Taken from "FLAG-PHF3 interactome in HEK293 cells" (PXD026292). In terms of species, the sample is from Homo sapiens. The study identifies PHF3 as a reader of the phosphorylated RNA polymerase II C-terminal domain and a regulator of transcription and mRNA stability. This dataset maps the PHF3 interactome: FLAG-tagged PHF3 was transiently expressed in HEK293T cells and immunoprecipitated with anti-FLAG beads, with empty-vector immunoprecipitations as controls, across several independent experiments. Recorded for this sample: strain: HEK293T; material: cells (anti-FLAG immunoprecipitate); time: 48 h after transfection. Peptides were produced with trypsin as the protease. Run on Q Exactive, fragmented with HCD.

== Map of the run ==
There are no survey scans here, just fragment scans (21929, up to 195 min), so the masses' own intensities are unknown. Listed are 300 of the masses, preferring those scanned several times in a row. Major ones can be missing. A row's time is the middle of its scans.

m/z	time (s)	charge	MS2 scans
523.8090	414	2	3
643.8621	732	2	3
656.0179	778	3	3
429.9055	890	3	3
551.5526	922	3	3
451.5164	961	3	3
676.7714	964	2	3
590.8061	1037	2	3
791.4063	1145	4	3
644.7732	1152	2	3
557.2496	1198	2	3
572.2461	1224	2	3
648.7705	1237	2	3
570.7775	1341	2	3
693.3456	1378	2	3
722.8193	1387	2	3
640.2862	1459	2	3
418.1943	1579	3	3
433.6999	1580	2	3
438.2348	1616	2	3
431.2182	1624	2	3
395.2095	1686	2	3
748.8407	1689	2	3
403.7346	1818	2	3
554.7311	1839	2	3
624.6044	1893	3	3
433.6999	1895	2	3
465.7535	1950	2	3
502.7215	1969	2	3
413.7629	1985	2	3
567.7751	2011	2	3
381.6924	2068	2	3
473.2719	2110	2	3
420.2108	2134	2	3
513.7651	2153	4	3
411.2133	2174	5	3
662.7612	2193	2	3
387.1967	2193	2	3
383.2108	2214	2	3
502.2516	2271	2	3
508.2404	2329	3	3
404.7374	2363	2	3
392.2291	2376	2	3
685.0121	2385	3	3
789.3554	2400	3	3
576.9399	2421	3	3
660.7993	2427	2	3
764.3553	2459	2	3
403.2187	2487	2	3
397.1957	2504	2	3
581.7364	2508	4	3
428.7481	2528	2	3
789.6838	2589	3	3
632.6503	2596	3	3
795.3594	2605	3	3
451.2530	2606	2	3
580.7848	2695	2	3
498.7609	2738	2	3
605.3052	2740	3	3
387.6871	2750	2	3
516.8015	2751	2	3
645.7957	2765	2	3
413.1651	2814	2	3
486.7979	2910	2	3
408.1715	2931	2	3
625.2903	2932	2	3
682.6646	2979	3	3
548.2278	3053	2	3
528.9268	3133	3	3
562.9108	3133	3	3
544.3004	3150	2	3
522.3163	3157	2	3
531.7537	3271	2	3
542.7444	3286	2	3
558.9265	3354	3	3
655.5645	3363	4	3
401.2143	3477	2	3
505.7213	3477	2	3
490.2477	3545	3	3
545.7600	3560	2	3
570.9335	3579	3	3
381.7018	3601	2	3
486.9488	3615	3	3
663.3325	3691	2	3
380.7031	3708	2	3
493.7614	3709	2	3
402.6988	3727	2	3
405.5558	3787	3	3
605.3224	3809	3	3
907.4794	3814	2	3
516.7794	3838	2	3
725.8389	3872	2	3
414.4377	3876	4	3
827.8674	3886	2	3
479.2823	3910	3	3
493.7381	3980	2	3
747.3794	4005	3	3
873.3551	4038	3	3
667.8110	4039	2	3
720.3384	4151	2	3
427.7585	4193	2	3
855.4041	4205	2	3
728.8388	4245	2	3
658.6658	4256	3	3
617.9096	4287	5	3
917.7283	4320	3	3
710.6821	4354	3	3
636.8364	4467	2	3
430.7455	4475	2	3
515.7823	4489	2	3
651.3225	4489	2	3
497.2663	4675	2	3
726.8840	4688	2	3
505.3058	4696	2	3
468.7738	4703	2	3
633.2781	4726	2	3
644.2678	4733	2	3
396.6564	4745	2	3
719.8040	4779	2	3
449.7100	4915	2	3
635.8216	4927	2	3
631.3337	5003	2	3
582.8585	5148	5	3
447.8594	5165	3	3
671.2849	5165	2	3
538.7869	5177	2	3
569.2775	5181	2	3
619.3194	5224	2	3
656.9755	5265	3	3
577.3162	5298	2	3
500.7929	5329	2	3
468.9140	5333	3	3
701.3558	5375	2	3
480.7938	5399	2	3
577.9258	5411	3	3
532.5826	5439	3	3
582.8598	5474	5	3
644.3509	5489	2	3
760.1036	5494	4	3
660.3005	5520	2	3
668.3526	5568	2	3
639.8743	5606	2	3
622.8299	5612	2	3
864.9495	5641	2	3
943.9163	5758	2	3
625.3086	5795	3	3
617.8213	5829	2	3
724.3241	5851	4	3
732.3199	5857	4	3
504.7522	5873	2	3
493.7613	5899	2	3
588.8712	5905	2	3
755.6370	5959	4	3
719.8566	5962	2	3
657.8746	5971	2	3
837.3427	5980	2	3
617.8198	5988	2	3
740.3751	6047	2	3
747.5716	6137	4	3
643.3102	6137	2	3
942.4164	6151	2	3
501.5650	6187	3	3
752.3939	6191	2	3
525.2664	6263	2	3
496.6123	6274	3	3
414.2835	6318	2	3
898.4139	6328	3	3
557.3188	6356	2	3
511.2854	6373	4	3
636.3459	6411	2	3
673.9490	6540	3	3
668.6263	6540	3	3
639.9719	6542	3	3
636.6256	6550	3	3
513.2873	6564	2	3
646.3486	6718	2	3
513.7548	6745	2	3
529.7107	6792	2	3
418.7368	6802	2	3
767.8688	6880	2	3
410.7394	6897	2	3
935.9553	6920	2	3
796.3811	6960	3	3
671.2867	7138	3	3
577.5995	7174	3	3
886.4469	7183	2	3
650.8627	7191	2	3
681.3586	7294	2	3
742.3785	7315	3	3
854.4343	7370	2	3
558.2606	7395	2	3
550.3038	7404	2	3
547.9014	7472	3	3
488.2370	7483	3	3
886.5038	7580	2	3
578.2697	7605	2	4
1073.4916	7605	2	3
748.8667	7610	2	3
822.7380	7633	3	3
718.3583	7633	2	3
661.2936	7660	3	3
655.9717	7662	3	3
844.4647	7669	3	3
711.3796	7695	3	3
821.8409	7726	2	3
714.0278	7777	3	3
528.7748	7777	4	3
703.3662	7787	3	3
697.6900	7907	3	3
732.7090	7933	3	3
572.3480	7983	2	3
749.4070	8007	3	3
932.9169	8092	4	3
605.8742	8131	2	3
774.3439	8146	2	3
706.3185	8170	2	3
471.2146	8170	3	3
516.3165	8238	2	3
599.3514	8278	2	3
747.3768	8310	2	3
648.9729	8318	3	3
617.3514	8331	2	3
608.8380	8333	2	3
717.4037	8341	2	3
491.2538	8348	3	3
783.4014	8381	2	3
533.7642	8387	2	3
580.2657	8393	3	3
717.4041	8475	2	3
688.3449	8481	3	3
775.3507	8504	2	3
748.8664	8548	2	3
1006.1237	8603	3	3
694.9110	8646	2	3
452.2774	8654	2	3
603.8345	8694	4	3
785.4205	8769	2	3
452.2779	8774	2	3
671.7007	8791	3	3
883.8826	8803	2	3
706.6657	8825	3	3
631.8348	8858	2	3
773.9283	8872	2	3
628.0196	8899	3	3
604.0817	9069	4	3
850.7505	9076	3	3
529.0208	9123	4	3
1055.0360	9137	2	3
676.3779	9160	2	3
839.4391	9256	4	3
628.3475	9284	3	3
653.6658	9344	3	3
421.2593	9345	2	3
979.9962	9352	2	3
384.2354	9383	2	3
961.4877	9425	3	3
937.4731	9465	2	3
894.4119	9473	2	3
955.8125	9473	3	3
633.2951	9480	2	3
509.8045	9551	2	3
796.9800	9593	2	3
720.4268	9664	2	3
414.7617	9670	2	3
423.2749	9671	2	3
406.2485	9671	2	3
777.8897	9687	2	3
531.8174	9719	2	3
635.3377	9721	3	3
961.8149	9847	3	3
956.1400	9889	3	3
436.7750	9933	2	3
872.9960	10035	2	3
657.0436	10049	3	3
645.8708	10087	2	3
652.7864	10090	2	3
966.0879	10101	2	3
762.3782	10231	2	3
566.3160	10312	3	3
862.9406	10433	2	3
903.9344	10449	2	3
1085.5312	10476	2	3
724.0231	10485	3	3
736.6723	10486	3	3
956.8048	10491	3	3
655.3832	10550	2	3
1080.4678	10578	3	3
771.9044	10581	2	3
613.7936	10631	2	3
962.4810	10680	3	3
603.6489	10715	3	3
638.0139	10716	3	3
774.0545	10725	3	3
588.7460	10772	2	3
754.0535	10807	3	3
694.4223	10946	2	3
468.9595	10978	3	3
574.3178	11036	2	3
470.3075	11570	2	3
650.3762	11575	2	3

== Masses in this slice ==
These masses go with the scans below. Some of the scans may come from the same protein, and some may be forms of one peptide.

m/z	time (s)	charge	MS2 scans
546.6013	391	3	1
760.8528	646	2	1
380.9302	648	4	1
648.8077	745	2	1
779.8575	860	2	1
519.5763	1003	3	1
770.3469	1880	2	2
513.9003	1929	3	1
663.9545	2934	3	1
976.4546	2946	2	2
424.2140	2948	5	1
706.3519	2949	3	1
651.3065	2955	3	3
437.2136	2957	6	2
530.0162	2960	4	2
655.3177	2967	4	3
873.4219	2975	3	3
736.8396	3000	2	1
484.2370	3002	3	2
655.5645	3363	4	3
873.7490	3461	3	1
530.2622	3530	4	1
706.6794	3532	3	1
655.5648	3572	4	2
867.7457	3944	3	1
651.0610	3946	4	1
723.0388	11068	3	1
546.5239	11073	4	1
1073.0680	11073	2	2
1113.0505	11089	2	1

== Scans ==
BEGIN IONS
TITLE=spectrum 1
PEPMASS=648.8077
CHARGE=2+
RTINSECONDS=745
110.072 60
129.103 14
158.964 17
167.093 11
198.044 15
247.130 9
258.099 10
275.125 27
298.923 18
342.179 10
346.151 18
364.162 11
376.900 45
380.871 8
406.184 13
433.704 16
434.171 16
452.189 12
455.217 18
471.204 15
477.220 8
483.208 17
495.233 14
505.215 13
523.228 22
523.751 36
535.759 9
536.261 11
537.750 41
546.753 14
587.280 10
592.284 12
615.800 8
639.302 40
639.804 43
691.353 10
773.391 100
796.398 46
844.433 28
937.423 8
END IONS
Ion assignments: 110.07: imm. H, 342.18: y_3, 346.15: b_3-H2O, 364.16: b_3, 483.21: b_4-H2O, 535.76: y_10++, 536.26: y_10++ isotope, 537.75: b_10-H2O++, 546.75: b_10++, 587.28: b_11-H2O++, 592.28: PAQTGH internal, 639.80: prec-H2O++, 796.40: y_8, 937.42: b_9-H2O
Peptide candidates:
* EPHHPAQTGHVS | 0.85
Protein: PHD finger protein 3 (PHF3, Q92576)

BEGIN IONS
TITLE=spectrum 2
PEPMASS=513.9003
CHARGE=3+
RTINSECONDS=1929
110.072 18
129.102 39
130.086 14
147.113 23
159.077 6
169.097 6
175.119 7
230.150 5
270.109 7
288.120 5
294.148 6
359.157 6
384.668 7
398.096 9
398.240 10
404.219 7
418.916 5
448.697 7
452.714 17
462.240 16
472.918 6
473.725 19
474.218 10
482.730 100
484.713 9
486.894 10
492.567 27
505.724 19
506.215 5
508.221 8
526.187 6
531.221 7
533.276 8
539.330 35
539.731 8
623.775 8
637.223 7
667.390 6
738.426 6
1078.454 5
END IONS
Ion assignments: 110.07: imm. H, 129.10: y_1-H2O, 130.09: y_1-NH3, 147.11: y_1, 230.15: y_2-CH4SO, 294.15: y_2, 398.10: b_3, 398.24: y_4-CH4SO, 462.24: y_4, 492.57: prec-CH4SO+++, 508.22: prec-NH3+++, 526.19: b_4, 531.22: b_9-NH3++, 533.28: y_5, 539.73: b_9++, 623.78: b_11++, 1078.45: b_9
Peptide candidates:
* [-17.0265]-QC[+45.9877]HKPQQQAPAM[+15.9949]K | 0.99
Protein: PHD finger protein 3 (PHF3, Q92576)

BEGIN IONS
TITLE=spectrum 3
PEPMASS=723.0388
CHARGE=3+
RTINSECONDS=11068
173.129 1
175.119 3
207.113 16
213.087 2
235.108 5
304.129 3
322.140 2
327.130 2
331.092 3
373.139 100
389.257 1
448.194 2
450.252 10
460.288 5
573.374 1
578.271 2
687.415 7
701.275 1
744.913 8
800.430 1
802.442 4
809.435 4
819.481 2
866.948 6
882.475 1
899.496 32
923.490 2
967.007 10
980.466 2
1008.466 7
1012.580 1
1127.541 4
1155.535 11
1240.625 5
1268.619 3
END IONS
Ion assignments: 175.12: y_1, 207.11: a_2, 213.09: PD internal, 235.11: b_2, 304.13: b_3-H2O, 322.14: b_3, 327.13: PDN internal, 450.25: y_8++, 460.29: y_4, 573.37: y_5, 687.42: y_6, 701.28: b_6, 800.43: y_14-H2O++, 802.44: y_7, 809.44: y_14++, 866.95: y_15++, 882.48: y_8-NH3, 899.50: y_8, 923.49: y_16++, 967.01: y_17++, 980.47: a_9, 1008.47: b_9, 1012.58: y_9, 1127.54: a_10, 1155.54: b_10, 1240.63: a_11, 1268.62: b_11
Peptide candidates:
* SFSLDEPPLFIPDNIATIR with a sodium ion in place of a proton (+21.982 Da) (unlocalised) | 0.90
Protein: PHD finger protein 3 (PHF3, Q92576)

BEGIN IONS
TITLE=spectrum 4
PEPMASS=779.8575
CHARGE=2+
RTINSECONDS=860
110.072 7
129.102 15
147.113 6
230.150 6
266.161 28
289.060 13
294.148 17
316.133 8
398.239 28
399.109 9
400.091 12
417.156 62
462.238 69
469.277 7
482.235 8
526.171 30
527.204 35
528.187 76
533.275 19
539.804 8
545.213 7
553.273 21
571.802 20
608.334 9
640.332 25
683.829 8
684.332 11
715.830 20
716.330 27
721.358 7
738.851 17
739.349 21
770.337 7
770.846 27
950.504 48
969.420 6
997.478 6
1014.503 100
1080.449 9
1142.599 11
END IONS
Against scan 2, the neutral mass is about 19.02 Da heavier. Recurring here: that scan's y_1, y_2, y_4 and y_5. Shifted by that mass: scan 2's b_4 to 545.21.
Ion assignments: 110.07: imm. H, 129.10: y_1-H2O, 147.11: y_1, 230.15: y_2-CH4SO, 266.16: HK internal, 289.06: C[+47.9847]H internal, 294.15: y_2, 316.13: PAM[+15.9949] internal, 398.24: y_4-CH4SO, 399.11: b_3-H2O, 400.09: b_3-NH3, 417.16: C[+47.9847]HK internal, 462.24: y_4, 469.28: y_5-CH4SO, 482.24: PQQQ internal, 527.20: b_4-H2O, 528.19: b_4-NH3, 533.28: y_5, 539.80: y_10-CH4SO++, 545.21: b_4, 553.27: PQQQA internal, 571.80: y_10++, 608.33: y_11-CH4SO++, 640.33: y_11++, 683.83: y_12-CH4SO++, 684.33: y_12-CH4SO++ isotope, 715.83: y_12++, 716.33: y_12++ isotope, 770.85: prec-H2O++, 950.50: y_9-CH4SO, 997.48: y_9-NH3, 1014.50: y_9, 1080.45: b_9-NH3, 1142.60: y_10
Peptide candidates:
* QC[+47.9847]HKPQQQAPAM[+15.9949]K | 0.90
Protein: PHD finger protein 3 (PHF3, Q92576)

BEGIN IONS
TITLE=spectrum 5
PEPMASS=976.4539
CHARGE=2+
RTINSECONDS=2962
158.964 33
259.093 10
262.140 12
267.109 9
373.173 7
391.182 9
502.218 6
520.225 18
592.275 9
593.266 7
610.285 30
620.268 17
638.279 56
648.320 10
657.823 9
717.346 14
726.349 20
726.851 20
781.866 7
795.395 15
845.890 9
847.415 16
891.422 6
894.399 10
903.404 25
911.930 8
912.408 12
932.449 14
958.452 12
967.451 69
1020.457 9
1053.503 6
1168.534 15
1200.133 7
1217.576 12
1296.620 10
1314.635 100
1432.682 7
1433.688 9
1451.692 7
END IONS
Ion assignments: 259.09: b_2, 262.14: y_2, 267.11: EH internal, 373.17: y_3-H2O, 391.18: y_3, 502.22: y_4-H2O, 520.23: y_4, 610.29: a_5, 620.27: b_5-H2O, 638.28: b_5, 648.32: y_5, 657.82: y_11++, 717.35: y_12-H2O++, 726.35: y_12++, 726.85: y_12++ isotope, 781.87: y_13-H2O++, 795.40: y_6, 845.89: b_14++, 847.42: y_14++, 891.42: b_8, 894.40: b_15-H2O++, 903.40: b_15++, 911.93: y_15++, 932.45: y_7, 967.45: prec-H2O++, 1020.46: b_9, 1217.58: y_10, 1296.62: y_11-H2O, 1314.64: y_11, 1432.68: b_12, 1433.69: y_12-H2O, 1451.69: y_12
Peptide candidates:
* EELEHPGVEHFKEEDK | 0.99
Protein: PHD finger protein 3 (PHF3, Q92576)

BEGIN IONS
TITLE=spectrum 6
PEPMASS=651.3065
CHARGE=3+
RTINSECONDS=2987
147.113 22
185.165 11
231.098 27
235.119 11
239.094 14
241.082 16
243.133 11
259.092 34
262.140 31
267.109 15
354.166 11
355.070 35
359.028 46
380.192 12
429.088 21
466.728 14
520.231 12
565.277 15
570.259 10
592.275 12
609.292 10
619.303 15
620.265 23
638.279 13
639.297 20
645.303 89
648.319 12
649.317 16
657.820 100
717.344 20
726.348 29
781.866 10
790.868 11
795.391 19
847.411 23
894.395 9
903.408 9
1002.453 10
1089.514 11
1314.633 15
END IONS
Same neutral mass as scan 5, at another charge and at about the same time. Shared peaks include scan 5's y_2, y_4, y_5, y_6, y_11, y_11++, y_12++ and y_14++.
Ion assignments: 147.11: y_1, 231.10: a_2, 235.12: HP internal, 241.08: b_2-H2O, 243.13: EL internal, 259.09: b_2, 262.14: y_2, 267.11: EH internal, 354.17: b_3-H2O, 380.19: LEH internal, 466.73: y_7++, 520.23: y_4, 565.28: y_14+++, 570.26: b_10-H2O++, 609.29: y_10++, 620.27: b_5-H2O, 638.28: b_5, 645.30: prec-H2O+++, 648.32: y_5, 657.82: y_11++, 717.34: y_12-H2O++, 726.35: y_12++, 781.87: y_13-H2O++, 790.87: y_13++, 795.39: y_6, 847.41: y_14++, 894.40: b_15-H2O++, 903.41: b_15++, 1002.45: b_9-H2O, 1314.63: y_11
Peptide candidates:
* EELEHPGVEHFKEEDK | 0.99
Protein: PHD finger protein 3 (PHF3, Q92576)

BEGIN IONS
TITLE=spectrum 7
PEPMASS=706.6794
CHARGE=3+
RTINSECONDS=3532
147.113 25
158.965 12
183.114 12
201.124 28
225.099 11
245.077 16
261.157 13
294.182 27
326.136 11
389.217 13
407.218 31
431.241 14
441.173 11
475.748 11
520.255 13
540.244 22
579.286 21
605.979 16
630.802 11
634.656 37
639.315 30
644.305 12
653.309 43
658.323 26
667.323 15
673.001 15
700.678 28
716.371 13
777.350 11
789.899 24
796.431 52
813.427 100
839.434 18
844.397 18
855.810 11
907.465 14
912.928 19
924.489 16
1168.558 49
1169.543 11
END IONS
Ion assignments: 147.11: y_1, 225.10: SH internal, 294.18: y_2, 407.22: y_7++, 431.24: y_3, 441.17: b_4, 475.75: y_8++, 520.26: b_9++, 540.24: b_5, 634.66: y_16+++, 644.31: b_11-H2O++, 653.31: b_11++, 667.32: PGVEHF internal, 673.00: y_17+++, 700.68: prec-H2O+++, 716.37: y_6, 789.90: y_13++, 813.43: y_7, 839.43: y_14++, 844.40: b_15++, 912.93: b_16++, 1168.56: b_10
Peptide candidates:
* TN[+0.9840]SHVKEELEHPGVEHFK | 0.95
Protein: PHD finger protein 3 (PHF3, Q92576)

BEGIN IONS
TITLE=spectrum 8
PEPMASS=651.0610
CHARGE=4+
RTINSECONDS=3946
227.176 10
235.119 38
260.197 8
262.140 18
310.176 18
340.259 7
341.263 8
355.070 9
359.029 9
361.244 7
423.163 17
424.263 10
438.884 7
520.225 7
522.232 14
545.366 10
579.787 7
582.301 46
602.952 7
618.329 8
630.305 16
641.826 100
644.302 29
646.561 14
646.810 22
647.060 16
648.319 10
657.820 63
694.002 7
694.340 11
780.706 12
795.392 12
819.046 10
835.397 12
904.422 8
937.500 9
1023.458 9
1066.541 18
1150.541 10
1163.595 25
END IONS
Ion assignments: 235.12: HP internal, 262.14: y_2, 423.16: b_4, 438.88: y_11+++, 520.23: y_4, 522.23: b_5, 579.79: y_19++++, 602.95: b_16+++, 630.31: y_5-H2O, 644.30: b_11++, 646.56: prec-H2O++++, 646.81: prec-NH3++++, 647.06: prec-NH3++++ isotope, 648.32: y_5, 657.82: y_11++, 694.00: y_17+++, 694.34: y_17+++ isotope, 780.71: b_20+++, 795.39: y_6, 819.05: b_21+++, 835.40: b_15++, 1150.54: b_10
Peptide candidates:
* TN[-17.0265]SHVKEELEHPGVEHFKEEDK | 0.35
Protein: PHD finger protein 3 (PHF3, Q92576), if the peptide is right

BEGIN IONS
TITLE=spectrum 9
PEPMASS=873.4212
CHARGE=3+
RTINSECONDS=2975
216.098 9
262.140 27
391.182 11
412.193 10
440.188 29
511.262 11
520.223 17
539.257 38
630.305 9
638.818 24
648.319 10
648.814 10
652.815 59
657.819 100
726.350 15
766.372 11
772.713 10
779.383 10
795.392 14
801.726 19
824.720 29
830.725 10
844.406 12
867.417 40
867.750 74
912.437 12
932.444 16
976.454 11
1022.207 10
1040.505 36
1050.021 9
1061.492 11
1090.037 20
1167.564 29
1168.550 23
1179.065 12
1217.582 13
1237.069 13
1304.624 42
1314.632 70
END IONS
Against scan 6, the neutral mass is about 666.34 Da heavier. The peaks in common include that scan's y_2, y_4, y_5, y_6, y_11, y_11++ and y_12++. Moved by the same mass: that scan's b_5 to 1304.62 (b_11 here).
Ion assignments: 216.10: b_2, 262.14: y_2, 391.18: y_3, 412.19: a_4, 440.19: b_4, 511.26: a_5, 520.22: y_4, 539.26: b_5, 630.31: y_5-H2O, 648.32: y_5, 648.81: y_11-H2O++, 652.82: b_11++, 657.82: y_11++, 726.35: y_12++, 772.71: y_19+++, 779.38: b_14++, 795.39: y_6, 801.73: y_20+++, 867.42: prec-H2O+++, 867.75: prec-NH3+++, 912.44: b_16++, 932.44: y_7, 976.45: y_16++, 1040.51: y_17++, 1050.02: b_18++, 1061.49: y_8, 1090.04: y_18++, 1167.56: b_10, 1179.07: b_20++, 1217.58: y_10, 1304.62: b_11, 1314.63: y_11
Peptide candidates:
* TNSHVKEELEHPGVEHFKEEDK | 0.99
Protein: PHD finger protein 3 (PHF3, Q92576)

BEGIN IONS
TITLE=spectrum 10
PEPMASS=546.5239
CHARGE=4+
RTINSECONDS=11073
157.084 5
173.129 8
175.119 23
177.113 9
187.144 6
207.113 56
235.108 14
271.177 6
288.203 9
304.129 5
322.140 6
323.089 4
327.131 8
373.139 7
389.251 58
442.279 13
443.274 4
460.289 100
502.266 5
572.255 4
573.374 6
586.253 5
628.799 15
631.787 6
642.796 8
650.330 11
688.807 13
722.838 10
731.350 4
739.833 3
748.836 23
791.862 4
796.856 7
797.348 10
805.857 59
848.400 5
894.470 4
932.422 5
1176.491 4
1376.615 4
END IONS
Ion assignments: 175.12: y_1, 207.11: a_2, 235.11: b_2, 271.18: y_2-NH3, 288.20: y_2, 304.13: b_3-H2O, 322.14: b_3, 327.13: PDN internal, 389.25: y_3, 442.28: y_4-H2O, 460.29: y_4, 573.37: y_5
Peptide candidates:
* SFSLDEPPLFIPDNIATIR with a calcium ion in place of two protons (+37.947 Da) (unlocalised) | 0.40
Protein: PHD finger protein 3 (PHF3, Q92576), if the peptide is right

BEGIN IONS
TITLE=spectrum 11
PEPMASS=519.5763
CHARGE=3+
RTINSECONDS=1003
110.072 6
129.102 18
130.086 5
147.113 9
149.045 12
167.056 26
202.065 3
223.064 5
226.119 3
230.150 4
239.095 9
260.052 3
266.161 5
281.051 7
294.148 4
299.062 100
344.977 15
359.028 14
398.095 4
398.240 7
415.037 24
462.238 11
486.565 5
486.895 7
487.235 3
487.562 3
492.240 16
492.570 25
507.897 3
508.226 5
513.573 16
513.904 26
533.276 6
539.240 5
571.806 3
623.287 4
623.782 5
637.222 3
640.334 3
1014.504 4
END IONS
Against scan 4, the neutral mass is about 1.99 Da lighter. Recurring here: scan 4's y_1, y_2, y_4, y_5, y_9, y_10++ and y_11++.
Ion assignments: 110.07: imm. H, 129.10: y_1-H2O, 130.09: y_1-NH3, 147.11: y_1, 230.15: y_2-CH4SO, 260.05: b_2-H2O, 294.15: y_2, 398.10: b_3-NH3, 398.24: y_4-CH4SO, 462.24: y_4, 513.57: prec-H2O+++, 513.90: prec-NH3+++, 533.28: y_5, 539.24: b_9-H2O++, 571.81: y_10++, 623.29: b_11-H2O++, 623.78: b_11-NH3++, 640.33: y_11++, 1014.50: y_9
Peptide candidates:
* QC[+45.9877]HKPQQQAPAM[+15.9949]K | 0.99
Protein: PHD finger protein 3 (PHF3, Q92576)

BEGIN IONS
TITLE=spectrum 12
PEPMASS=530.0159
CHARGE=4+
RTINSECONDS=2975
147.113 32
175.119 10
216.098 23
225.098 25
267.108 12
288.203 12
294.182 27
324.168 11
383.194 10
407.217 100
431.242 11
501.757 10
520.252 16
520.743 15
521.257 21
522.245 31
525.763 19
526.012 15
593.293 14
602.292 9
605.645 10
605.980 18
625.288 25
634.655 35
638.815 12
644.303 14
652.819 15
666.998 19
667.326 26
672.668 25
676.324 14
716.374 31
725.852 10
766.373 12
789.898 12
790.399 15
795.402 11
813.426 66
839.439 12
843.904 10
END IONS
Relative to scan 7, this peptide measures about 0.98 Da lighter. Shared peaks include that scan's y_2, y_3, y_6, y_7, y_7++, y_13++, y_14++ and y_16+++. Shifted by that mass, divided by the ion's charge: scan 7's b_11++ to 652.82, b_15++ to 843.90, y_17+++ to 672.67.
Ion assignments: 147.11: y_1, 216.10: b_2, 225.10: SH internal, 267.11: EH internal, 294.18: y_2, 324.17: SHV internal, 383.19: PGVE internal, 407.22: y_7++, 431.24: y_3, 520.25: PGVEH internal, 525.76: prec-NH3++++, 526.01: prec-NH3++++ isotope, 605.65: y_15+++, 605.98: y_15+++ isotope, 634.66: y_16+++, 644.30: b_11-NH3++, 652.82: b_11++, 672.67: y_17+++, 716.37: y_6, 725.85: y_12++, 789.90: y_13++, 790.40: y_13++ isotope, 813.43: y_7, 839.44: y_14++, 843.90: b_15++
Peptide candidates:
* TNSHVKEELEHPGVEHFK | 0.99
Protein: PHD finger protein 3 (PHF3, Q92576)

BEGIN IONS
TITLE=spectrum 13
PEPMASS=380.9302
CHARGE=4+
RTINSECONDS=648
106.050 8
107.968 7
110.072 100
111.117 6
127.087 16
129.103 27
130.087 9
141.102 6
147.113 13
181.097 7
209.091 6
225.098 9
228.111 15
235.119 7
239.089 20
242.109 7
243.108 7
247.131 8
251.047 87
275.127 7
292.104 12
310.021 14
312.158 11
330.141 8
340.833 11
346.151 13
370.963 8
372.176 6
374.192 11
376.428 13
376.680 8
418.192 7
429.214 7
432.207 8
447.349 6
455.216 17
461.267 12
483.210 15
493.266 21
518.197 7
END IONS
Ion assignments: 106.05: y_1, 110.07: imm. H, 209.09: b_2-H2O, 225.10: y_2-H2O, 242.11: b_4-H2O++, 243.11: y_2, 330.14: y_3, 340.83: y_10+++, 346.15: b_3-H2O, 372.18: PHH internal, 376.43: prec-H2O++++, 376.68: prec-H2O++++ isotope, 418.19: y_8-NH3++, 429.21: y_4, 432.21: y_12+++, 483.21: b_4-H2O
Peptide candidates:
* EPHHPAQTGHVSHS | 0.90
Protein: PHD finger protein 3 (PHF3, Q92576)

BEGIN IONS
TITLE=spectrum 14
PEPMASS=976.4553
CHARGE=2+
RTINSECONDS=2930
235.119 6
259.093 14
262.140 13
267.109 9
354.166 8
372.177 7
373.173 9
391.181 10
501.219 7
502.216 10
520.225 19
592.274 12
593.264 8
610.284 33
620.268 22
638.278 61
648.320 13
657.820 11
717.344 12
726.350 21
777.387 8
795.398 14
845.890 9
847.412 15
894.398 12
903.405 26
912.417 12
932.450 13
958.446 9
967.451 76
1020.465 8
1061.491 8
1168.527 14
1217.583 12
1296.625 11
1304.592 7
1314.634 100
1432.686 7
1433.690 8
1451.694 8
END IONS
Same neutral mass as scan 6, at another charge. The peaks in common include scan 6's b_15++, y_2, y_4, y_5, y_11, y_11++, y_12++ and y_14++.
Ion assignments: 235.12: HP internal, 259.09: b_2, 262.14: y_2, 267.11: EH internal, 354.17: b_3-H2O, 372.18: b_3, 373.17: y_3-H2O, 391.18: y_3, 501.22: b_4, 502.22: y_4-H2O, 520.23: y_4, 610.28: a_5, 620.27: b_5-H2O, 638.28: b_5, 648.32: y_5, 657.82: y_11++, 717.34: y_12-H2O++, 726.35: y_12++, 845.89: b_14++, 847.41: y_14++, 894.40: b_15-H2O++, 903.41: b_15++, 932.45: y_7, 967.45: prec-H2O++, 1020.47: b_9, 1061.49: y_8, 1217.58: y_10, 1296.63: y_11-H2O, 1304.59: b_11, 1314.63: y_11, 1432.69: b_12, 1433.69: y_12-H2O, 1451.69: y_12
Peptide candidates:
* EELEHPGVEHFKEEDK | 0.99
Protein: PHD finger protein 3 (PHF3, Q92576)

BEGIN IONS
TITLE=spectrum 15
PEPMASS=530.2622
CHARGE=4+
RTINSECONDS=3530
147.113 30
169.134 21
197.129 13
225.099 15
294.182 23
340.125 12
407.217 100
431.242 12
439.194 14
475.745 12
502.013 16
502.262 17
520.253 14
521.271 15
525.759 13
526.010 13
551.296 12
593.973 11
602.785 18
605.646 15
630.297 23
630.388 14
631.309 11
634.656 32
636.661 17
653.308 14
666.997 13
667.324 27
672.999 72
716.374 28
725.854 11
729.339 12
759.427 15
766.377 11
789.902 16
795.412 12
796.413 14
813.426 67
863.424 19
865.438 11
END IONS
The same neutral mass as scan 7, in a different charge state and at about the same time. The peaks in common include scan 7's y_3, y_6, y_7, y_7++, y_8++, y_13++, y_16+++ and y_17+++.
Ion assignments: 147.11: y_1, 225.10: SH internal, 294.18: y_2, 340.13: N[+0.9840]SH internal, 407.22: y_7++, 431.24: y_3, 439.19: N[+0.9840]SHV internal, 475.75: y_8++, 520.25: b_9++, 525.76: prec-H2O++++, 526.01: prec-NH3++++, 605.65: y_15+++, 634.66: y_16+++, 653.31: b_11++, 667.32: PGVEHF internal, 673.00: y_17+++, 716.37: y_6, 725.85: y_12++, 789.90: y_13++, 795.41: y_7-H2O, 813.43: y_7
Peptide candidates:
* TN[+0.9840]SHVKEELEHPGVEHFK | 0.90
Protein: PHD finger protein 3 (PHF3, Q92576)

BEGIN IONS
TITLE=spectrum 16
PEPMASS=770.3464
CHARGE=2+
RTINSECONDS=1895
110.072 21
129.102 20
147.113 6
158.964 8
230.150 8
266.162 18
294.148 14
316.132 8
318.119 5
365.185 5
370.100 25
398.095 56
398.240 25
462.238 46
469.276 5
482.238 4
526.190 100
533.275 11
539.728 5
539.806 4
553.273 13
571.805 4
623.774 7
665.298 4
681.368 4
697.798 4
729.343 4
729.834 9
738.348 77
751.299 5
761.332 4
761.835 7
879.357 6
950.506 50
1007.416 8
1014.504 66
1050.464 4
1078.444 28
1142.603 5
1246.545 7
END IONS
Same neutral mass as scan 2, at another charge. The peaks in common include scan 2's b_3, b_4, b_9++, b_11++, y_1, y_2, y_4 and y_5.
Ion assignments: 110.07: imm. H, 129.10: y_1-H2O, 147.11: y_1, 230.15: y_2-CH4SO, 266.16: HK internal, 294.15: y_2, 316.13: PAM[+15.9949] internal, 365.19: y_3, 370.10: a_3, 398.10: b_3, 398.24: y_4-CH4SO, 462.24: y_4, 469.28: y_5-CH4SO, 482.24: PQQQ internal, 526.19: b_4, 533.28: y_5, 539.73: b_9++, 539.81: y_10-CH4SO++, 553.27: PQQQA internal, 571.81: y_10++, 623.77: b_11++, 738.35: prec-CH4SO++, 751.30: b_6, 761.84: prec-NH3++, 879.36: b_7, 950.51: y_9-CH4SO, 1007.42: b_8, 1014.50: y_9, 1142.60: y_10, 1246.55: b_11
Peptide candidates:
* [-17.0265]-QC[+45.9877]HKPQQQAPAM[+15.9949]K | 0.99
Protein: PHD finger protein 3 (PHF3, Q92576)

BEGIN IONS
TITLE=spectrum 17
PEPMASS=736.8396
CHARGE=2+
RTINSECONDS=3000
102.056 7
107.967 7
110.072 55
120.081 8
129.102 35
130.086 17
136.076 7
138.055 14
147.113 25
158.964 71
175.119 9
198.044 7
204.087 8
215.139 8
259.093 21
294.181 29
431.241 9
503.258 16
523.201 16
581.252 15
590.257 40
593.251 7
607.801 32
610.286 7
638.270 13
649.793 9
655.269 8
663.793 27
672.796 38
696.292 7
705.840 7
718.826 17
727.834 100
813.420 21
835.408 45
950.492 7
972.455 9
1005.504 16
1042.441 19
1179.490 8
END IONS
Compared with scan 5, this peptide measures about 479.23 Da lighter. Recurring here: that scan's b_2 and b_5. Moved by the same mass, divided by the ion's charge: that scan's b_15++ to 663.79 (b_11++ here), y_11 to 835.41 (y_7 here), y_12 to 972.46 (y_8 here), y_14++ to 607.80 (y_10++ here).
Ion assignments: 102.06: a_1, 110.07: imm. H, 120.08: imm. F, 129.10: y_1-H2O, 130.09: y_1-NH3, 147.11: y_1, 259.09: b_2, 294.18: y_2, 431.24: y_3, 581.25: b_10-H2O++, 590.26: b_10++, 607.80: y_10++, 610.29: a_5, 638.27: b_5, 663.79: b_11++, 727.83: prec-H2O++, 835.41: y_7, 972.46: y_8, 1042.44: b_9, 1179.49: b_10
Peptide candidates:
* EELEHPGVEHFK with a sodium ion in place of a proton (+21.982 Da) (unlocalised) | 0.90
Protein: PHD finger protein 3 (PHF3, Q92576)

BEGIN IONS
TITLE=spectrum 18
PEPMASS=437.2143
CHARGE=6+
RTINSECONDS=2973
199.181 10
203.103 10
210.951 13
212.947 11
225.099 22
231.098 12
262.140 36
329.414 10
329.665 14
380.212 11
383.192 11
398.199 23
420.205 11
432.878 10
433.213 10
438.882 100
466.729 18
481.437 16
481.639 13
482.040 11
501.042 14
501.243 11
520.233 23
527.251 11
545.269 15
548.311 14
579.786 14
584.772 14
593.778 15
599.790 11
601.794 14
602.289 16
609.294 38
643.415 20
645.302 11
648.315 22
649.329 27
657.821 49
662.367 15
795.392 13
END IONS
Same neutral mass as scan 9, in a different charge state and at about the same time. Recurring here: scan 9's y_2, y_5, y_6 and y_11++.
Ion assignments: 225.10: SH internal, 262.14: y_2, 383.19: PGVE internal, 398.20: y_6++, 438.88: y_11+++, 466.73: y_7++, 609.29: y_10++, 648.32: y_5, 657.82: y_11++, 795.39: y_6
Peptide candidates:
* TNSHVKEELEHPGVEHFKEEDK | 0.90
Protein: PHD finger protein 3 (PHF3, Q92576)

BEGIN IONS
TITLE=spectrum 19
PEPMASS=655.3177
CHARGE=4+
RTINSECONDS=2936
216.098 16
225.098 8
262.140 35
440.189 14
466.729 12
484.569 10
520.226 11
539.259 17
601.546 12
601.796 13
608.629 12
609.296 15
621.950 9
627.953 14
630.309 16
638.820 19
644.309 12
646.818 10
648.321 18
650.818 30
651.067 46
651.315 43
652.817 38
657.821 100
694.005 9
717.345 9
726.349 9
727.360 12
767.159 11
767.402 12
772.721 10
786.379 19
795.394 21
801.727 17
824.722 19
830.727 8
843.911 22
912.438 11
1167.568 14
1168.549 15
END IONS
Same neutral mass as scan 9, at another charge. Shared peaks include scan 9's y_2, y_4, y_5, y_6, y_11++, y_12++, y_19+++ and y_20+++.
Ion assignments: 216.10: b_2, 225.10: SH internal, 262.14: y_2, 440.19: b_4, 466.73: y_7++, 484.57: y_12+++, 520.23: y_4, 539.26: b_5, 601.55: y_20++++, 601.80: y_20++++ isotope, 608.63: b_16+++, 609.30: y_10++, 630.31: y_5-H2O, 644.31: b_11-NH3++, 648.32: y_5, 650.82: prec-H2O++++, 651.07: prec-NH3++++, 651.32: prec-NH3++++ isotope, 652.82: b_11++, 657.82: y_11++, 694.01: y_17+++, 717.35: y_12-H2O++, 726.35: y_12++, 772.72: y_19+++, 786.38: b_20+++, 795.39: y_6, 801.73: y_20+++, 824.72: b_21+++, 843.91: b_15++, 912.44: b_16++, 1167.57: b_10
Peptide candidates:
* TNSHVKEELEHPGVEHFKEEDK | 0.99
Protein: PHD finger protein 3 (PHF3, Q92576)

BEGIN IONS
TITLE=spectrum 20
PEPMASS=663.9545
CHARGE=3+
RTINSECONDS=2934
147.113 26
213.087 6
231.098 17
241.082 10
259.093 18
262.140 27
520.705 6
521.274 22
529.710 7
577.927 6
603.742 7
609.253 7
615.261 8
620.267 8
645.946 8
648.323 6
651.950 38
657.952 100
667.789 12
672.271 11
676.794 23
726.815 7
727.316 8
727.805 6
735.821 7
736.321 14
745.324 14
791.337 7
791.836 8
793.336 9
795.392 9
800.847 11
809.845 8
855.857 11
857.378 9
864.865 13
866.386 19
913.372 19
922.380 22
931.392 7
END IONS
Relative to scan 6, the neutral mass is about 37.94 Da heavier. Recurring here: that scan's b_2, y_1, y_2, y_5 and y_6. Moved by the same mass, divided by the ion's charge: that scan's b_15++ to 922.38, y_11++ to 676.79, y_12++ to 745.32, y_13++ to 809.85, y_14++ to 866.39.
Ion assignments: 147.11: y_1, 231.10: a_2, 241.08: b_2-H2O, 259.09: b_2, 262.14: y_2, 520.71: b_9-H2O++, 529.71: b_9++, 577.93: y_14+++, 620.27: b_5-H2O, 648.32: y_5, 657.95: prec-H2O+++, 667.79: y_11-H2O++, 676.79: y_11++, 726.82: b_12-H2O++, 727.32: b_12-H2O++ isotope, 735.82: b_12++, 736.32: y_12-H2O++, 745.32: y_12++, 791.34: b_13-H2O++, 791.84: b_13-NH3++, 795.39: y_6, 800.85: y_13-H2O++, 809.85: y_13++, 855.86: b_14-H2O++, 857.38: y_14-H2O++, 864.87: b_14++, 866.39: y_14++, 913.37: b_15-H2O++, 922.38: b_15++
Peptide candidates:
* EELEHPGVEHFKEEDK and a calcium ion in place of two protons (+37.947 Da), position not fixed by the fragments | 0.90
Protein: PHD finger protein 3 (PHF3, Q92576)

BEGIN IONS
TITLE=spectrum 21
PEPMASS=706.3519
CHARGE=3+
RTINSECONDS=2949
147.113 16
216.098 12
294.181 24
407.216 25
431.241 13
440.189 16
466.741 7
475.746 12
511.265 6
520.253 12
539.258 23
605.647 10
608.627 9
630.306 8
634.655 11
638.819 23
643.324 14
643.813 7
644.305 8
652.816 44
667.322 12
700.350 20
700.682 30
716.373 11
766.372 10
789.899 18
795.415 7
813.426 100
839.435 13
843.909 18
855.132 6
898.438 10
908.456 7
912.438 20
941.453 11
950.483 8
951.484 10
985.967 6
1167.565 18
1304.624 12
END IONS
Same neutral mass as scan 12, at another charge and at about the same time. Shared peaks include that scan's y_3, y_6, y_7, y_7++, y_13++, y_14++, y_15+++ and y_16+++.
Ion assignments: 147.11: y_1, 216.10: b_2, 294.18: y_2, 407.22: y_7++, 431.24: y_3, 440.19: b_4, 466.74: y_8-H2O++, 475.75: y_8++, 511.27: a_5, 520.25: PGVEH internal, 539.26: b_5, 605.65: y_15+++, 634.66: y_16+++, 643.81: b_11-H2O++, 644.31: b_11-NH3++, 652.82: b_11++, 667.32: PGVEHF internal, 700.35: prec-H2O+++, 700.68: prec-NH3+++, 716.37: y_6, 789.90: y_13++, 795.42: y_7-H2O, 813.43: y_7, 839.44: y_14++, 843.91: b_15++, 912.44: b_16++, 950.48: y_8, 951.48: y_16++, 985.97: b_17++, 1167.57: b_10, 1304.62: b_11
Peptide candidates:
* TNSHVKEELEHPGVEHFK | 0.99
Protein: PHD finger protein 3 (PHF3, Q92576)

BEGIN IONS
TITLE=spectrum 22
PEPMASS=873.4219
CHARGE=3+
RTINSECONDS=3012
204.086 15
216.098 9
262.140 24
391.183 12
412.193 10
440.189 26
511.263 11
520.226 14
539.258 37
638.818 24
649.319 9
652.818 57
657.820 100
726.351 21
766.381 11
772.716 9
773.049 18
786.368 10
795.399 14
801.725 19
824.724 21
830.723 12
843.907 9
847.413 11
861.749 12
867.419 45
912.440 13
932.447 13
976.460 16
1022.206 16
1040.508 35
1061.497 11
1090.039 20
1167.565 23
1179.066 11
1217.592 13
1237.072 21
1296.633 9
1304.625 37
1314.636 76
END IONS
Same neutral mass as scan 18, at another charge. Shared peaks include that scan's y_2, y_6 and y_11++.
Ion assignments: 216.10: b_2, 262.14: y_2, 391.18: y_3, 412.19: a_4, 440.19: b_4, 511.26: a_5, 520.23: y_4, 539.26: b_5, 652.82: b_11++, 657.82: y_11++, 726.35: y_12++, 772.72: y_19+++, 773.05: y_19+++ isotope, 795.40: y_6, 801.73: y_20+++, 843.91: b_15++, 847.41: y_14++, 867.42: prec-H2O+++, 912.44: b_16++, 932.45: y_7, 976.46: y_16++, 1040.51: y_17++, 1061.50: y_8, 1090.04: y_18++, 1167.57: b_10, 1179.07: b_20++, 1217.59: y_10, 1296.63: y_11-H2O, 1304.63: b_11, 1314.64: y_11
Peptide candidates:
* TNSHVKEELEHPGVEHFKEEDK | 0.99
Protein: PHD finger protein 3 (PHF3, Q92576)

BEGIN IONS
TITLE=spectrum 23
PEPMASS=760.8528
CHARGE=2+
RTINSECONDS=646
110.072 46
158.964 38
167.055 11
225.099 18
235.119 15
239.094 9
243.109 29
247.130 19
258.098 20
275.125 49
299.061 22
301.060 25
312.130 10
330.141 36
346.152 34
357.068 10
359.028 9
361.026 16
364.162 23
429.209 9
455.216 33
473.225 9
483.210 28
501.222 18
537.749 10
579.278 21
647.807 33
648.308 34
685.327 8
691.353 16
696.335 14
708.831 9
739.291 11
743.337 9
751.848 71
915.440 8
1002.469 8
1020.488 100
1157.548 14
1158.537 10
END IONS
The same neutral mass as scan 13, at another charge and at about the same time. The peaks in common include scan 13's y_2, y_3 and y_4.
Ion assignments: 110.07: imm. H, 225.10: y_2-H2O, 235.12: PH internal, 243.11: y_2, 247.13: HH-CO internal, 275.13: HH internal, 312.13: y_3-H2O, 330.14: y_3, 346.15: b_3-H2O, 364.16: b_3, 429.21: y_4, 473.23: a_4, 483.21: b_4-H2O, 501.22: b_4, 537.75: b_10-H2O++, 579.28: y_11++, 647.81: y_12++, 648.31: y_12++ isotope, 696.34: y_13++, 751.85: prec-H2O++, 1002.47: y_10-H2O, 1020.49: y_10, 1157.55: y_11
Peptide candidates:
* EPHHPAQTGHVSHS | 0.99
Protein: PHD finger protein 3 (PHF3, Q92576)

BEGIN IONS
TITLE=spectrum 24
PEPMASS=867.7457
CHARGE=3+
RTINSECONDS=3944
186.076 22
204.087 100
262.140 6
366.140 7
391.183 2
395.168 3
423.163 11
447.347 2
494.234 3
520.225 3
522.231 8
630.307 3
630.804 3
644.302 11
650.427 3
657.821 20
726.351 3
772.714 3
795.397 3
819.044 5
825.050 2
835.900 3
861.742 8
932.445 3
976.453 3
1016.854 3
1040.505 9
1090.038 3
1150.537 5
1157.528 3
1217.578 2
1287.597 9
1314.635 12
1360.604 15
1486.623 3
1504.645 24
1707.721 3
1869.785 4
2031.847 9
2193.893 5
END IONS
Relative to scan 19, the neutral mass is about 17.03 Da lighter. The peaks in common include that scan's y_2, y_4, y_6, y_11++, y_12++ and y_19+++. Moved by the same mass, divided by the ion's charge: scan 19's b_4 to 423.16, b_5 to 522.23, b_10 to 1150.54, b_11++ to 644.30.
Ion assignments: 262.14: y_2, 391.18: y_3, 395.17: a_4, 423.16: b_4, 494.23: a_5, 520.23: y_4, 522.23: b_5, 630.31: y_5-H2O, 644.30: b_11++, 657.82: y_11++, 726.35: y_12++, 772.71: y_19+++, 795.40: y_6, 861.74: prec-H2O+++, 932.45: y_7, 976.45: y_16++, 1040.51: y_17++, 1090.04: y_18++, 1150.54: b_10, 1217.58: y_10, 1287.60: b_11, 1314.64: y_11
Peptide candidates:
* TN[-17.0265]SHVKEELEHPGVEHFKEEDK | 0.70
Protein: PHD finger protein 3 (PHF3, Q92576), if the peptide is right

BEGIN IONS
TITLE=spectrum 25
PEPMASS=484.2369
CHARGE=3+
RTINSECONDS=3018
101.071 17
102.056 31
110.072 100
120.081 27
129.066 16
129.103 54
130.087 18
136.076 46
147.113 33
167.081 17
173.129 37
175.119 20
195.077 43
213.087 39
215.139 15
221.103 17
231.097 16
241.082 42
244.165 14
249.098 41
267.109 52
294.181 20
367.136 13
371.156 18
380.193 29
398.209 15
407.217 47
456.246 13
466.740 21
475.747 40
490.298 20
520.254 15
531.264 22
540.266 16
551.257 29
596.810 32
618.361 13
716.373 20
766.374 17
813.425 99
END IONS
Compared with scan 17, this peptide measures about 21.98 Da lighter. Recurring here: scan 17's y_1 and y_2. Shifted by that mass, divided by the ion's charge: that scan's y_7 to 813.43, y_10++ to 596.81.
Ion assignments: 102.06: a_1, 110.07: imm. H, 120.08: imm. F, 129.10: y_1-H2O, 130.09: y_1-NH3, 147.11: y_1, 231.10: a_2, 241.08: b_2-H2O, 249.10: EH-H2O internal, 267.11: EH internal, 294.18: y_2, 380.19: LEH internal, 398.21: y_7-H2O++, 407.22: y_7++, 466.74: y_8-H2O++, 475.75: y_8++, 520.25: PGVEH internal, 531.26: y_9-H2O++, 540.27: y_9++, 596.81: y_10++, 716.37: y_6, 813.43: y_7
Peptide candidates:
* EELEHPGVEHFK | 0.99
Protein: PHD finger protein 3 (PHF3, Q92576)

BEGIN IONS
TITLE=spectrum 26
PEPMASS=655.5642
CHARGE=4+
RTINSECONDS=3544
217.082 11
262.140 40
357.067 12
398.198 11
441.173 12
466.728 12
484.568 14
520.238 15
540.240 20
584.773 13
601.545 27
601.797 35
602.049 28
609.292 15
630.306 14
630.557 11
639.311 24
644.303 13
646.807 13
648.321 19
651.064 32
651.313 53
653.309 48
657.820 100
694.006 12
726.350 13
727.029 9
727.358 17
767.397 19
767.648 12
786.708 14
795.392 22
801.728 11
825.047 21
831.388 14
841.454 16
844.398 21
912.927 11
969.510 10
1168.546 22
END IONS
Relative to scan 22, this peptide measures about 0.98 Da heavier. Shared peaks include scan 22's y_2, y_6, y_11++, y_12++ and y_20+++. Shifted by that mass, divided by the ion's charge: scan 22's b_2 to 217.08, b_4 to 441.17, b_5 to 540.24, b_10 to 1168.55, b_11++ to 653.31.
Ion assignments: 217.08: b_2, 262.14: y_2, 398.20: y_6++, 441.17: b_4, 466.73: y_7++, 484.57: y_12+++, 540.24: b_5, 584.77: b_10++, 601.55: y_20++++, 601.80: y_20++++ isotope, 602.05: y_20++++ 2nd isotope, 609.29: y_10++, 630.31: y_5-H2O, 644.30: b_11-H2O++, 648.32: y_5, 651.06: prec-H2O++++, 651.31: y_16+++, 653.31: b_11++, 657.82: y_11++, 694.01: y_17+++, 726.35: y_12++, 727.03: y_18+++, 727.36: y_18+++ isotope, 786.71: b_20+++, 795.39: y_6, 801.73: y_20+++, 825.05: b_21+++, 844.40: b_15++, 912.93: b_16++, 1168.55: b_10
Peptide candidates:
* TN[+0.9840]SHVKEELEHPGVEHFKEEDK | 0.95
Protein: PHD finger protein 3 (PHF3, Q92576)

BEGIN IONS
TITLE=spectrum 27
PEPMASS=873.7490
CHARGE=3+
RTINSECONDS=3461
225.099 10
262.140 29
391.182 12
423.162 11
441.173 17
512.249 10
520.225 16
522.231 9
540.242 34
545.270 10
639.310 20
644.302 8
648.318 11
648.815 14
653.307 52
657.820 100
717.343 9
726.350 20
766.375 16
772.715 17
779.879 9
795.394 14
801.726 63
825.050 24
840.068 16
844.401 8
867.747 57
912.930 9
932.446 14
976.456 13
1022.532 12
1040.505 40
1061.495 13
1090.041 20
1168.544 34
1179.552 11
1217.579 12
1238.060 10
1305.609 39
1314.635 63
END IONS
Same neutral mass as scan 26, in a different charge state. Shared peaks include scan 26's b_15++, b_16++, y_2, y_5, y_6, y_11++, y_12++ and y_20+++.
Ion assignments: 225.10: SH internal, 262.14: y_2, 391.18: y_3, 423.16: b_4-H2O, 441.17: b_4, 512.25: a_5, 520.23: y_4, 522.23: b_5-H2O, 540.24: b_5, 644.30: b_11-H2O++, 648.32: y_5, 648.82: y_11-H2O++, 653.31: b_11++, 657.82: y_11++, 717.34: y_12-H2O++, 726.35: y_12++, 772.72: y_19+++, 779.88: b_14++, 795.39: y_6, 801.73: y_20+++, 840.07: y_21+++, 844.40: b_15++, 867.75: prec-H2O+++, 912.93: b_16++, 932.45: y_7, 976.46: y_16++, 1040.51: y_17++, 1061.50: y_8, 1090.04: y_18++, 1168.54: b_10, 1179.55: b_20++, 1217.58: y_10, 1305.61: b_11, 1314.64: y_11
Peptide candidates:
* TN[+0.9840]SHVKEELEHPGVEHFKEEDK | 0.95
Protein: PHD finger protein 3 (PHF3, Q92576)

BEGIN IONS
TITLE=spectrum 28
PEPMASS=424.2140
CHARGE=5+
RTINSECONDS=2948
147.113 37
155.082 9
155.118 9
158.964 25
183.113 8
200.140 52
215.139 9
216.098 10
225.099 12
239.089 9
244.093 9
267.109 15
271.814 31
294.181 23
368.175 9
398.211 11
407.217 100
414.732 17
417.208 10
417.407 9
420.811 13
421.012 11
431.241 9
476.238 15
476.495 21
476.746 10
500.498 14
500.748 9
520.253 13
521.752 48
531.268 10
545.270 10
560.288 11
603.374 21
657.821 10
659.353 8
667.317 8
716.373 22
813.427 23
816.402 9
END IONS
The same neutral mass as scan 21, at another charge and at about the same time. Recurring here: that scan's b_2, y_1, y_2, y_3, y_6, y_7 and y_7++.
Ion assignments: 147.11: y_1, 155.08: PG internal, 216.10: b_2, 225.10: SH internal, 267.11: EH internal, 271.81: y_7+++, 294.18: y_2, 398.21: y_10+++, 407.22: y_7++, 420.81: prec-NH3^5, 421.01: prec-NH3^5 isotope, 431.24: y_3, 520.25: PGVEH internal, 531.27: y_9-H2O++, 560.29: y_4, 659.35: y_5, 667.32: PGVEHF internal, 716.37: y_6, 813.43: y_7
Peptide candidates:
* TNSHVKEELEHPGVEHFK | 0.99
Protein: PHD finger protein 3 (PHF3, Q92576)

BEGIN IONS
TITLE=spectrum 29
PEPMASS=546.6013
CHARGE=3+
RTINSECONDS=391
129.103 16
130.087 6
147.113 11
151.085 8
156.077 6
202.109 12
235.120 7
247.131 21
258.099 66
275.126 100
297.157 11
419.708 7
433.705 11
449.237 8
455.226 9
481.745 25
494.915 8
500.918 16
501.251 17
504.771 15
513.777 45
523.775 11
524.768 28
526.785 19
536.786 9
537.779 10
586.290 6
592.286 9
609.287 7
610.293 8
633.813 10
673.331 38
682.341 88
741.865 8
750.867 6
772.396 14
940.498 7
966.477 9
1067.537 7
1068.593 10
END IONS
Ion assignments: 129.10: y_1-H2O, 130.09: y_1-NH3, 147.11: y_1, 235.12: HP internal, 247.13: a_2, 275.13: b_2, 297.16: PAQ internal, 433.71: b_8++, 449.24: y_4, 455.23: y_8++, 500.92: y_14+++, 501.25: y_14+++ isotope, 586.29: y_5, 592.29: PAQTGH internal, 633.81: y_12++, 673.33: y_6, 682.34: y_13++, 741.87: y_14-H2O++, 750.87: y_14++, 772.40: y_7, 966.48: y_9, 1067.54: y_10
Peptide candidates:
* HHPAQTGHVSHSSQK | 0.99
Protein: PHD finger protein 3 (PHF3, Q92576)

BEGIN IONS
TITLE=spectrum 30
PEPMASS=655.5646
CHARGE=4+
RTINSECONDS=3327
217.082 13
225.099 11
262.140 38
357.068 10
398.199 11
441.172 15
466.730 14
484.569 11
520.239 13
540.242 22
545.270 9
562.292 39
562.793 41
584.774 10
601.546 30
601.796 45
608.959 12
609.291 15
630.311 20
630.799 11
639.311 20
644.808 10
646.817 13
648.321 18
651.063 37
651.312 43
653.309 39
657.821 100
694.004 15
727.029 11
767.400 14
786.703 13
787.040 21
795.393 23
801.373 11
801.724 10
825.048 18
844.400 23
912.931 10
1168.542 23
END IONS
The same precursor as scan 26, but 4 min earlier. Shared peaks include scan 26's y_10++, y_11++, y_12+++, y_16+++, y_17+++, y_18+++, y_20+++ and y_20++++.
Ion assignments: 217.08: b_2, 225.10: SH internal, 262.14: y_2, 398.20: y_6++, 441.17: b_4, 466.73: y_7++, 484.57: y_12+++, 540.24: b_5, 584.77: b_10++, 601.55: y_20++++, 601.80: y_20++++ isotope, 608.96: b_16+++, 609.29: y_10++, 630.31: y_5-H2O, 648.32: y_5, 651.06: prec-H2O++++, 651.31: y_16+++, 653.31: b_11++, 657.82: y_11++, 694.00: y_17+++, 727.03: y_18+++, 786.70: b_20+++, 787.04: b_20+++ isotope, 795.39: y_6, 801.72: y_20+++, 825.05: b_21+++, 844.40: b_15++, 912.93: b_16++, 1168.54: b_10
Peptide candidates:
* TN[+0.9840]SHVKEELEHPGVEHFKEEDK | 0.95
Protein: PHD finger protein 3 (PHF3, Q92576)

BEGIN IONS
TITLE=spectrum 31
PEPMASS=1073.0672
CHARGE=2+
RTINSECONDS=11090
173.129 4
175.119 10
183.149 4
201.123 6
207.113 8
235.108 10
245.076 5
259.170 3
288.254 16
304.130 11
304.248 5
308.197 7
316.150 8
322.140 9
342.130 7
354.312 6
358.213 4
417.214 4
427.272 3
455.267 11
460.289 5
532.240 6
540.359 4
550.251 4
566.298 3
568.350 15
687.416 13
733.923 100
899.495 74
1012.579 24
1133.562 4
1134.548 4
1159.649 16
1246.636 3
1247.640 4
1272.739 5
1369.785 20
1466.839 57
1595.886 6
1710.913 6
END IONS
Relative to scan 3, the neutral mass is about 21.97 Da lighter. Recurring here: scan 3's b_2, b_3, y_1, y_4, y_6, y_8 and y_9. Shifted by that mass: scan 3's b_10 to 1133.56, b_11 to 1246.64.
Ion assignments: 173.13: SL-CO internal, 175.12: y_1, 201.12: SL internal, 207.11: a_2, 235.11: b_2, 245.08: DE internal, 304.13: b_3-H2O, 308.20: PPL internal, 316.15: SLD internal, 322.14: b_3, 342.13: DEP internal, 358.21: PLF internal, 417.21: b_4-H2O, 455.27: PPLF internal, 460.29: y_4, 532.24: b_5-H2O, 550.25: b_5, 568.35: PPLFI internal, 687.42: y_6, 733.92: y_13++, 899.50: y_8, 1012.58: y_9, 1133.56: b_10, 1159.65: y_10, 1246.64: b_11, 1247.64: b_11 isotope, 1272.74: y_11, 1369.79: y_12, 1466.84: y_13, 1595.89: y_14, 1710.91: y_15
Peptide candidates:
* SFSLDEPPLFIPDNIATIR | 0.99
Protein: PHD finger protein 3 (PHF3, Q92576)

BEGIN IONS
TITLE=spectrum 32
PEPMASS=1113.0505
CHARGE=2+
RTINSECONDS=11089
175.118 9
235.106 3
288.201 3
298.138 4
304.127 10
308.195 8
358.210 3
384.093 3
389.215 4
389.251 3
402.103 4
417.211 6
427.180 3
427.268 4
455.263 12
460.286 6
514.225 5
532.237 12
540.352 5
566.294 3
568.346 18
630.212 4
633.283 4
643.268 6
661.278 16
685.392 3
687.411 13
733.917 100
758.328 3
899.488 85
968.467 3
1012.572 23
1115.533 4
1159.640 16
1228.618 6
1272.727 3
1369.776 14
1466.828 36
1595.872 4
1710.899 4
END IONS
Against scan 31, this peptide measures about 79.97 Da heavier. Shared peaks include that scan's y_9, y_10, y_11, y_12, y_13, y_13++, y_14 and y_15. Moved by the same mass: scan 31's b_3 to 402.10, b_5 to 630.21.
Ion assignments: 175.12: y_1, 235.11: b_2, 288.20: y_2, 304.13: b_3-H3PO4, 308.20: PPL internal, 358.21: PLF internal, 384.09: b_3-H2O, 389.25: y_3, 402.10: b_3, 417.21: b_4-H3PO4, 455.26: PPLF internal, 460.29: y_4, 532.24: b_5-H3PO4, 568.35: PPLFI internal, 630.21: b_5, 661.28: b_6-H3PO4, 685.39: y_12++, 687.41: y_6, 733.92: y_13++, 758.33: b_7-H3PO4, 899.49: y_8, 968.47: b_9-H3PO4, 1012.57: y_9, 1115.53: b_10-H3PO4, 1159.64: y_10, 1228.62: b_11-H3PO4, 1272.73: y_11, 1369.78: y_12, 1466.83: y_13, 1595.87: y_14, 1710.90: y_15
Peptide candidates:
* SFS[+79.9663]LDEPPLFIPDNIATIR | 0.80
* S[+79.9663]FSLDEPPLFIPDNIATIR | 0.15
Localization is not certain.
Protein: PHD finger protein 3 (PHF3, Q92576)

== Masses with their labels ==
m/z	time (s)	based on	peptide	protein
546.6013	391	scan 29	HHPAQTGHVSHSSQK	PHF3
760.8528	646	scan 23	EPHHPAQTGHVSHS	PHF3
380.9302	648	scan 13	EPHHPAQTGHVSHS	PHF3
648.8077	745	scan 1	EPHHPAQTGHVS	PHF3
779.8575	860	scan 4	QC[+47.9847]HKPQQQAPAM[+15.9949]K	PHF3
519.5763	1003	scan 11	QC[+45.9877]HKPQQQAPAM[+15.9949]K	PHF3
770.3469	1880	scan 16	[-17.0265]-QC[+45.9877]HKPQQQAPAM[+15.9949]K	PHF3
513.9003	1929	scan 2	[-17.0265]-QC[+45.9877]HKPQQQAPAM[+15.9949]K	PHF3
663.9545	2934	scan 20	EELEHPGVEHFKEEDK with a calcium ion in place of two protons (+37.947 Da) (unlocalised)	PHF3
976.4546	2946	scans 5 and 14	EELEHPGVEHFKEEDK	PHF3
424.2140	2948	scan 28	TNSHVKEELEHPGVEHFK	PHF3
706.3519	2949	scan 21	TNSHVKEELEHPGVEHFK	PHF3
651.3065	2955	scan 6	EELEHPGVEHFKEEDK	PHF3
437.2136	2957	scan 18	TNSHVKEELEHPGVEHFKEEDK	PHF3
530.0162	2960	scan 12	TNSHVKEELEHPGVEHFK	PHF3
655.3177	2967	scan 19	TNSHVKEELEHPGVEHFKEEDK	PHF3
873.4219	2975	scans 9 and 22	TNSHVKEELEHPGVEHFKEEDK	PHF3
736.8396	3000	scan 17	EELEHPGVEHFK and a sodium ion in place of a proton (+21.982 Da), position not fixed by the fragments	PHF3
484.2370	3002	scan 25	EELEHPGVEHFK	PHF3
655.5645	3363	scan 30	TN[+0.9840]SHVKEELEHPGVEHFKEEDK	PHF3
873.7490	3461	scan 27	TN[+0.9840]SHVKEELEHPGVEHFKEEDK	PHF3
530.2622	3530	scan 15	TN[+0.9840]SHVKEELEHPGVEHFK	PHF3
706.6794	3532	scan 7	TN[+0.9840]SHVKEELEHPGVEHFK	PHF3
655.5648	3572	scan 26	TN[+0.9840]SHVKEELEHPGVEHFKEEDK	PHF3
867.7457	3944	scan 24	TN[-17.0265]SHVKEELEHPGVEHFKEEDK (uncertain)	PHF3, if the peptide is right
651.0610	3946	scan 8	TN[-17.0265]SHVKEELEHPGVEHFKEEDK (only a guess)	PHF3, if the peptide is right
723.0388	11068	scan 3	SFSLDEPPLFIPDNIATIR with a sodium ion in place of a proton (+21.982 Da) (unlocalised)	PHF3
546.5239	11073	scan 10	SFSLDEPPLFIPDNIATIR with a calcium ion in place of two protons (+37.947 Da); the site is not settled (only a guess)	PHF3, if the peptide is right
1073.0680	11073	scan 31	SFSLDEPPLFIPDNIATIR	PHF3
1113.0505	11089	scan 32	SFS[+79.9663]LDEPPLFIPDNIATIR (site uncertain)	PHF3

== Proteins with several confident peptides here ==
- Scans 1, 2, 3, 4, 5, 6, 7, 9, 11, 12, 13, 14, 15, 16, 17, 18, 19, 20, 21, 22, 23, 25, 26, 27, 28, 29, 30, 31 and 32: 9 peptides of PHD finger protein 3 (PHF3, Q92576). These scans cover residues 609-660 and 680-698 of its 2039 residues. Scans 8, 10 and 24 may belong here too.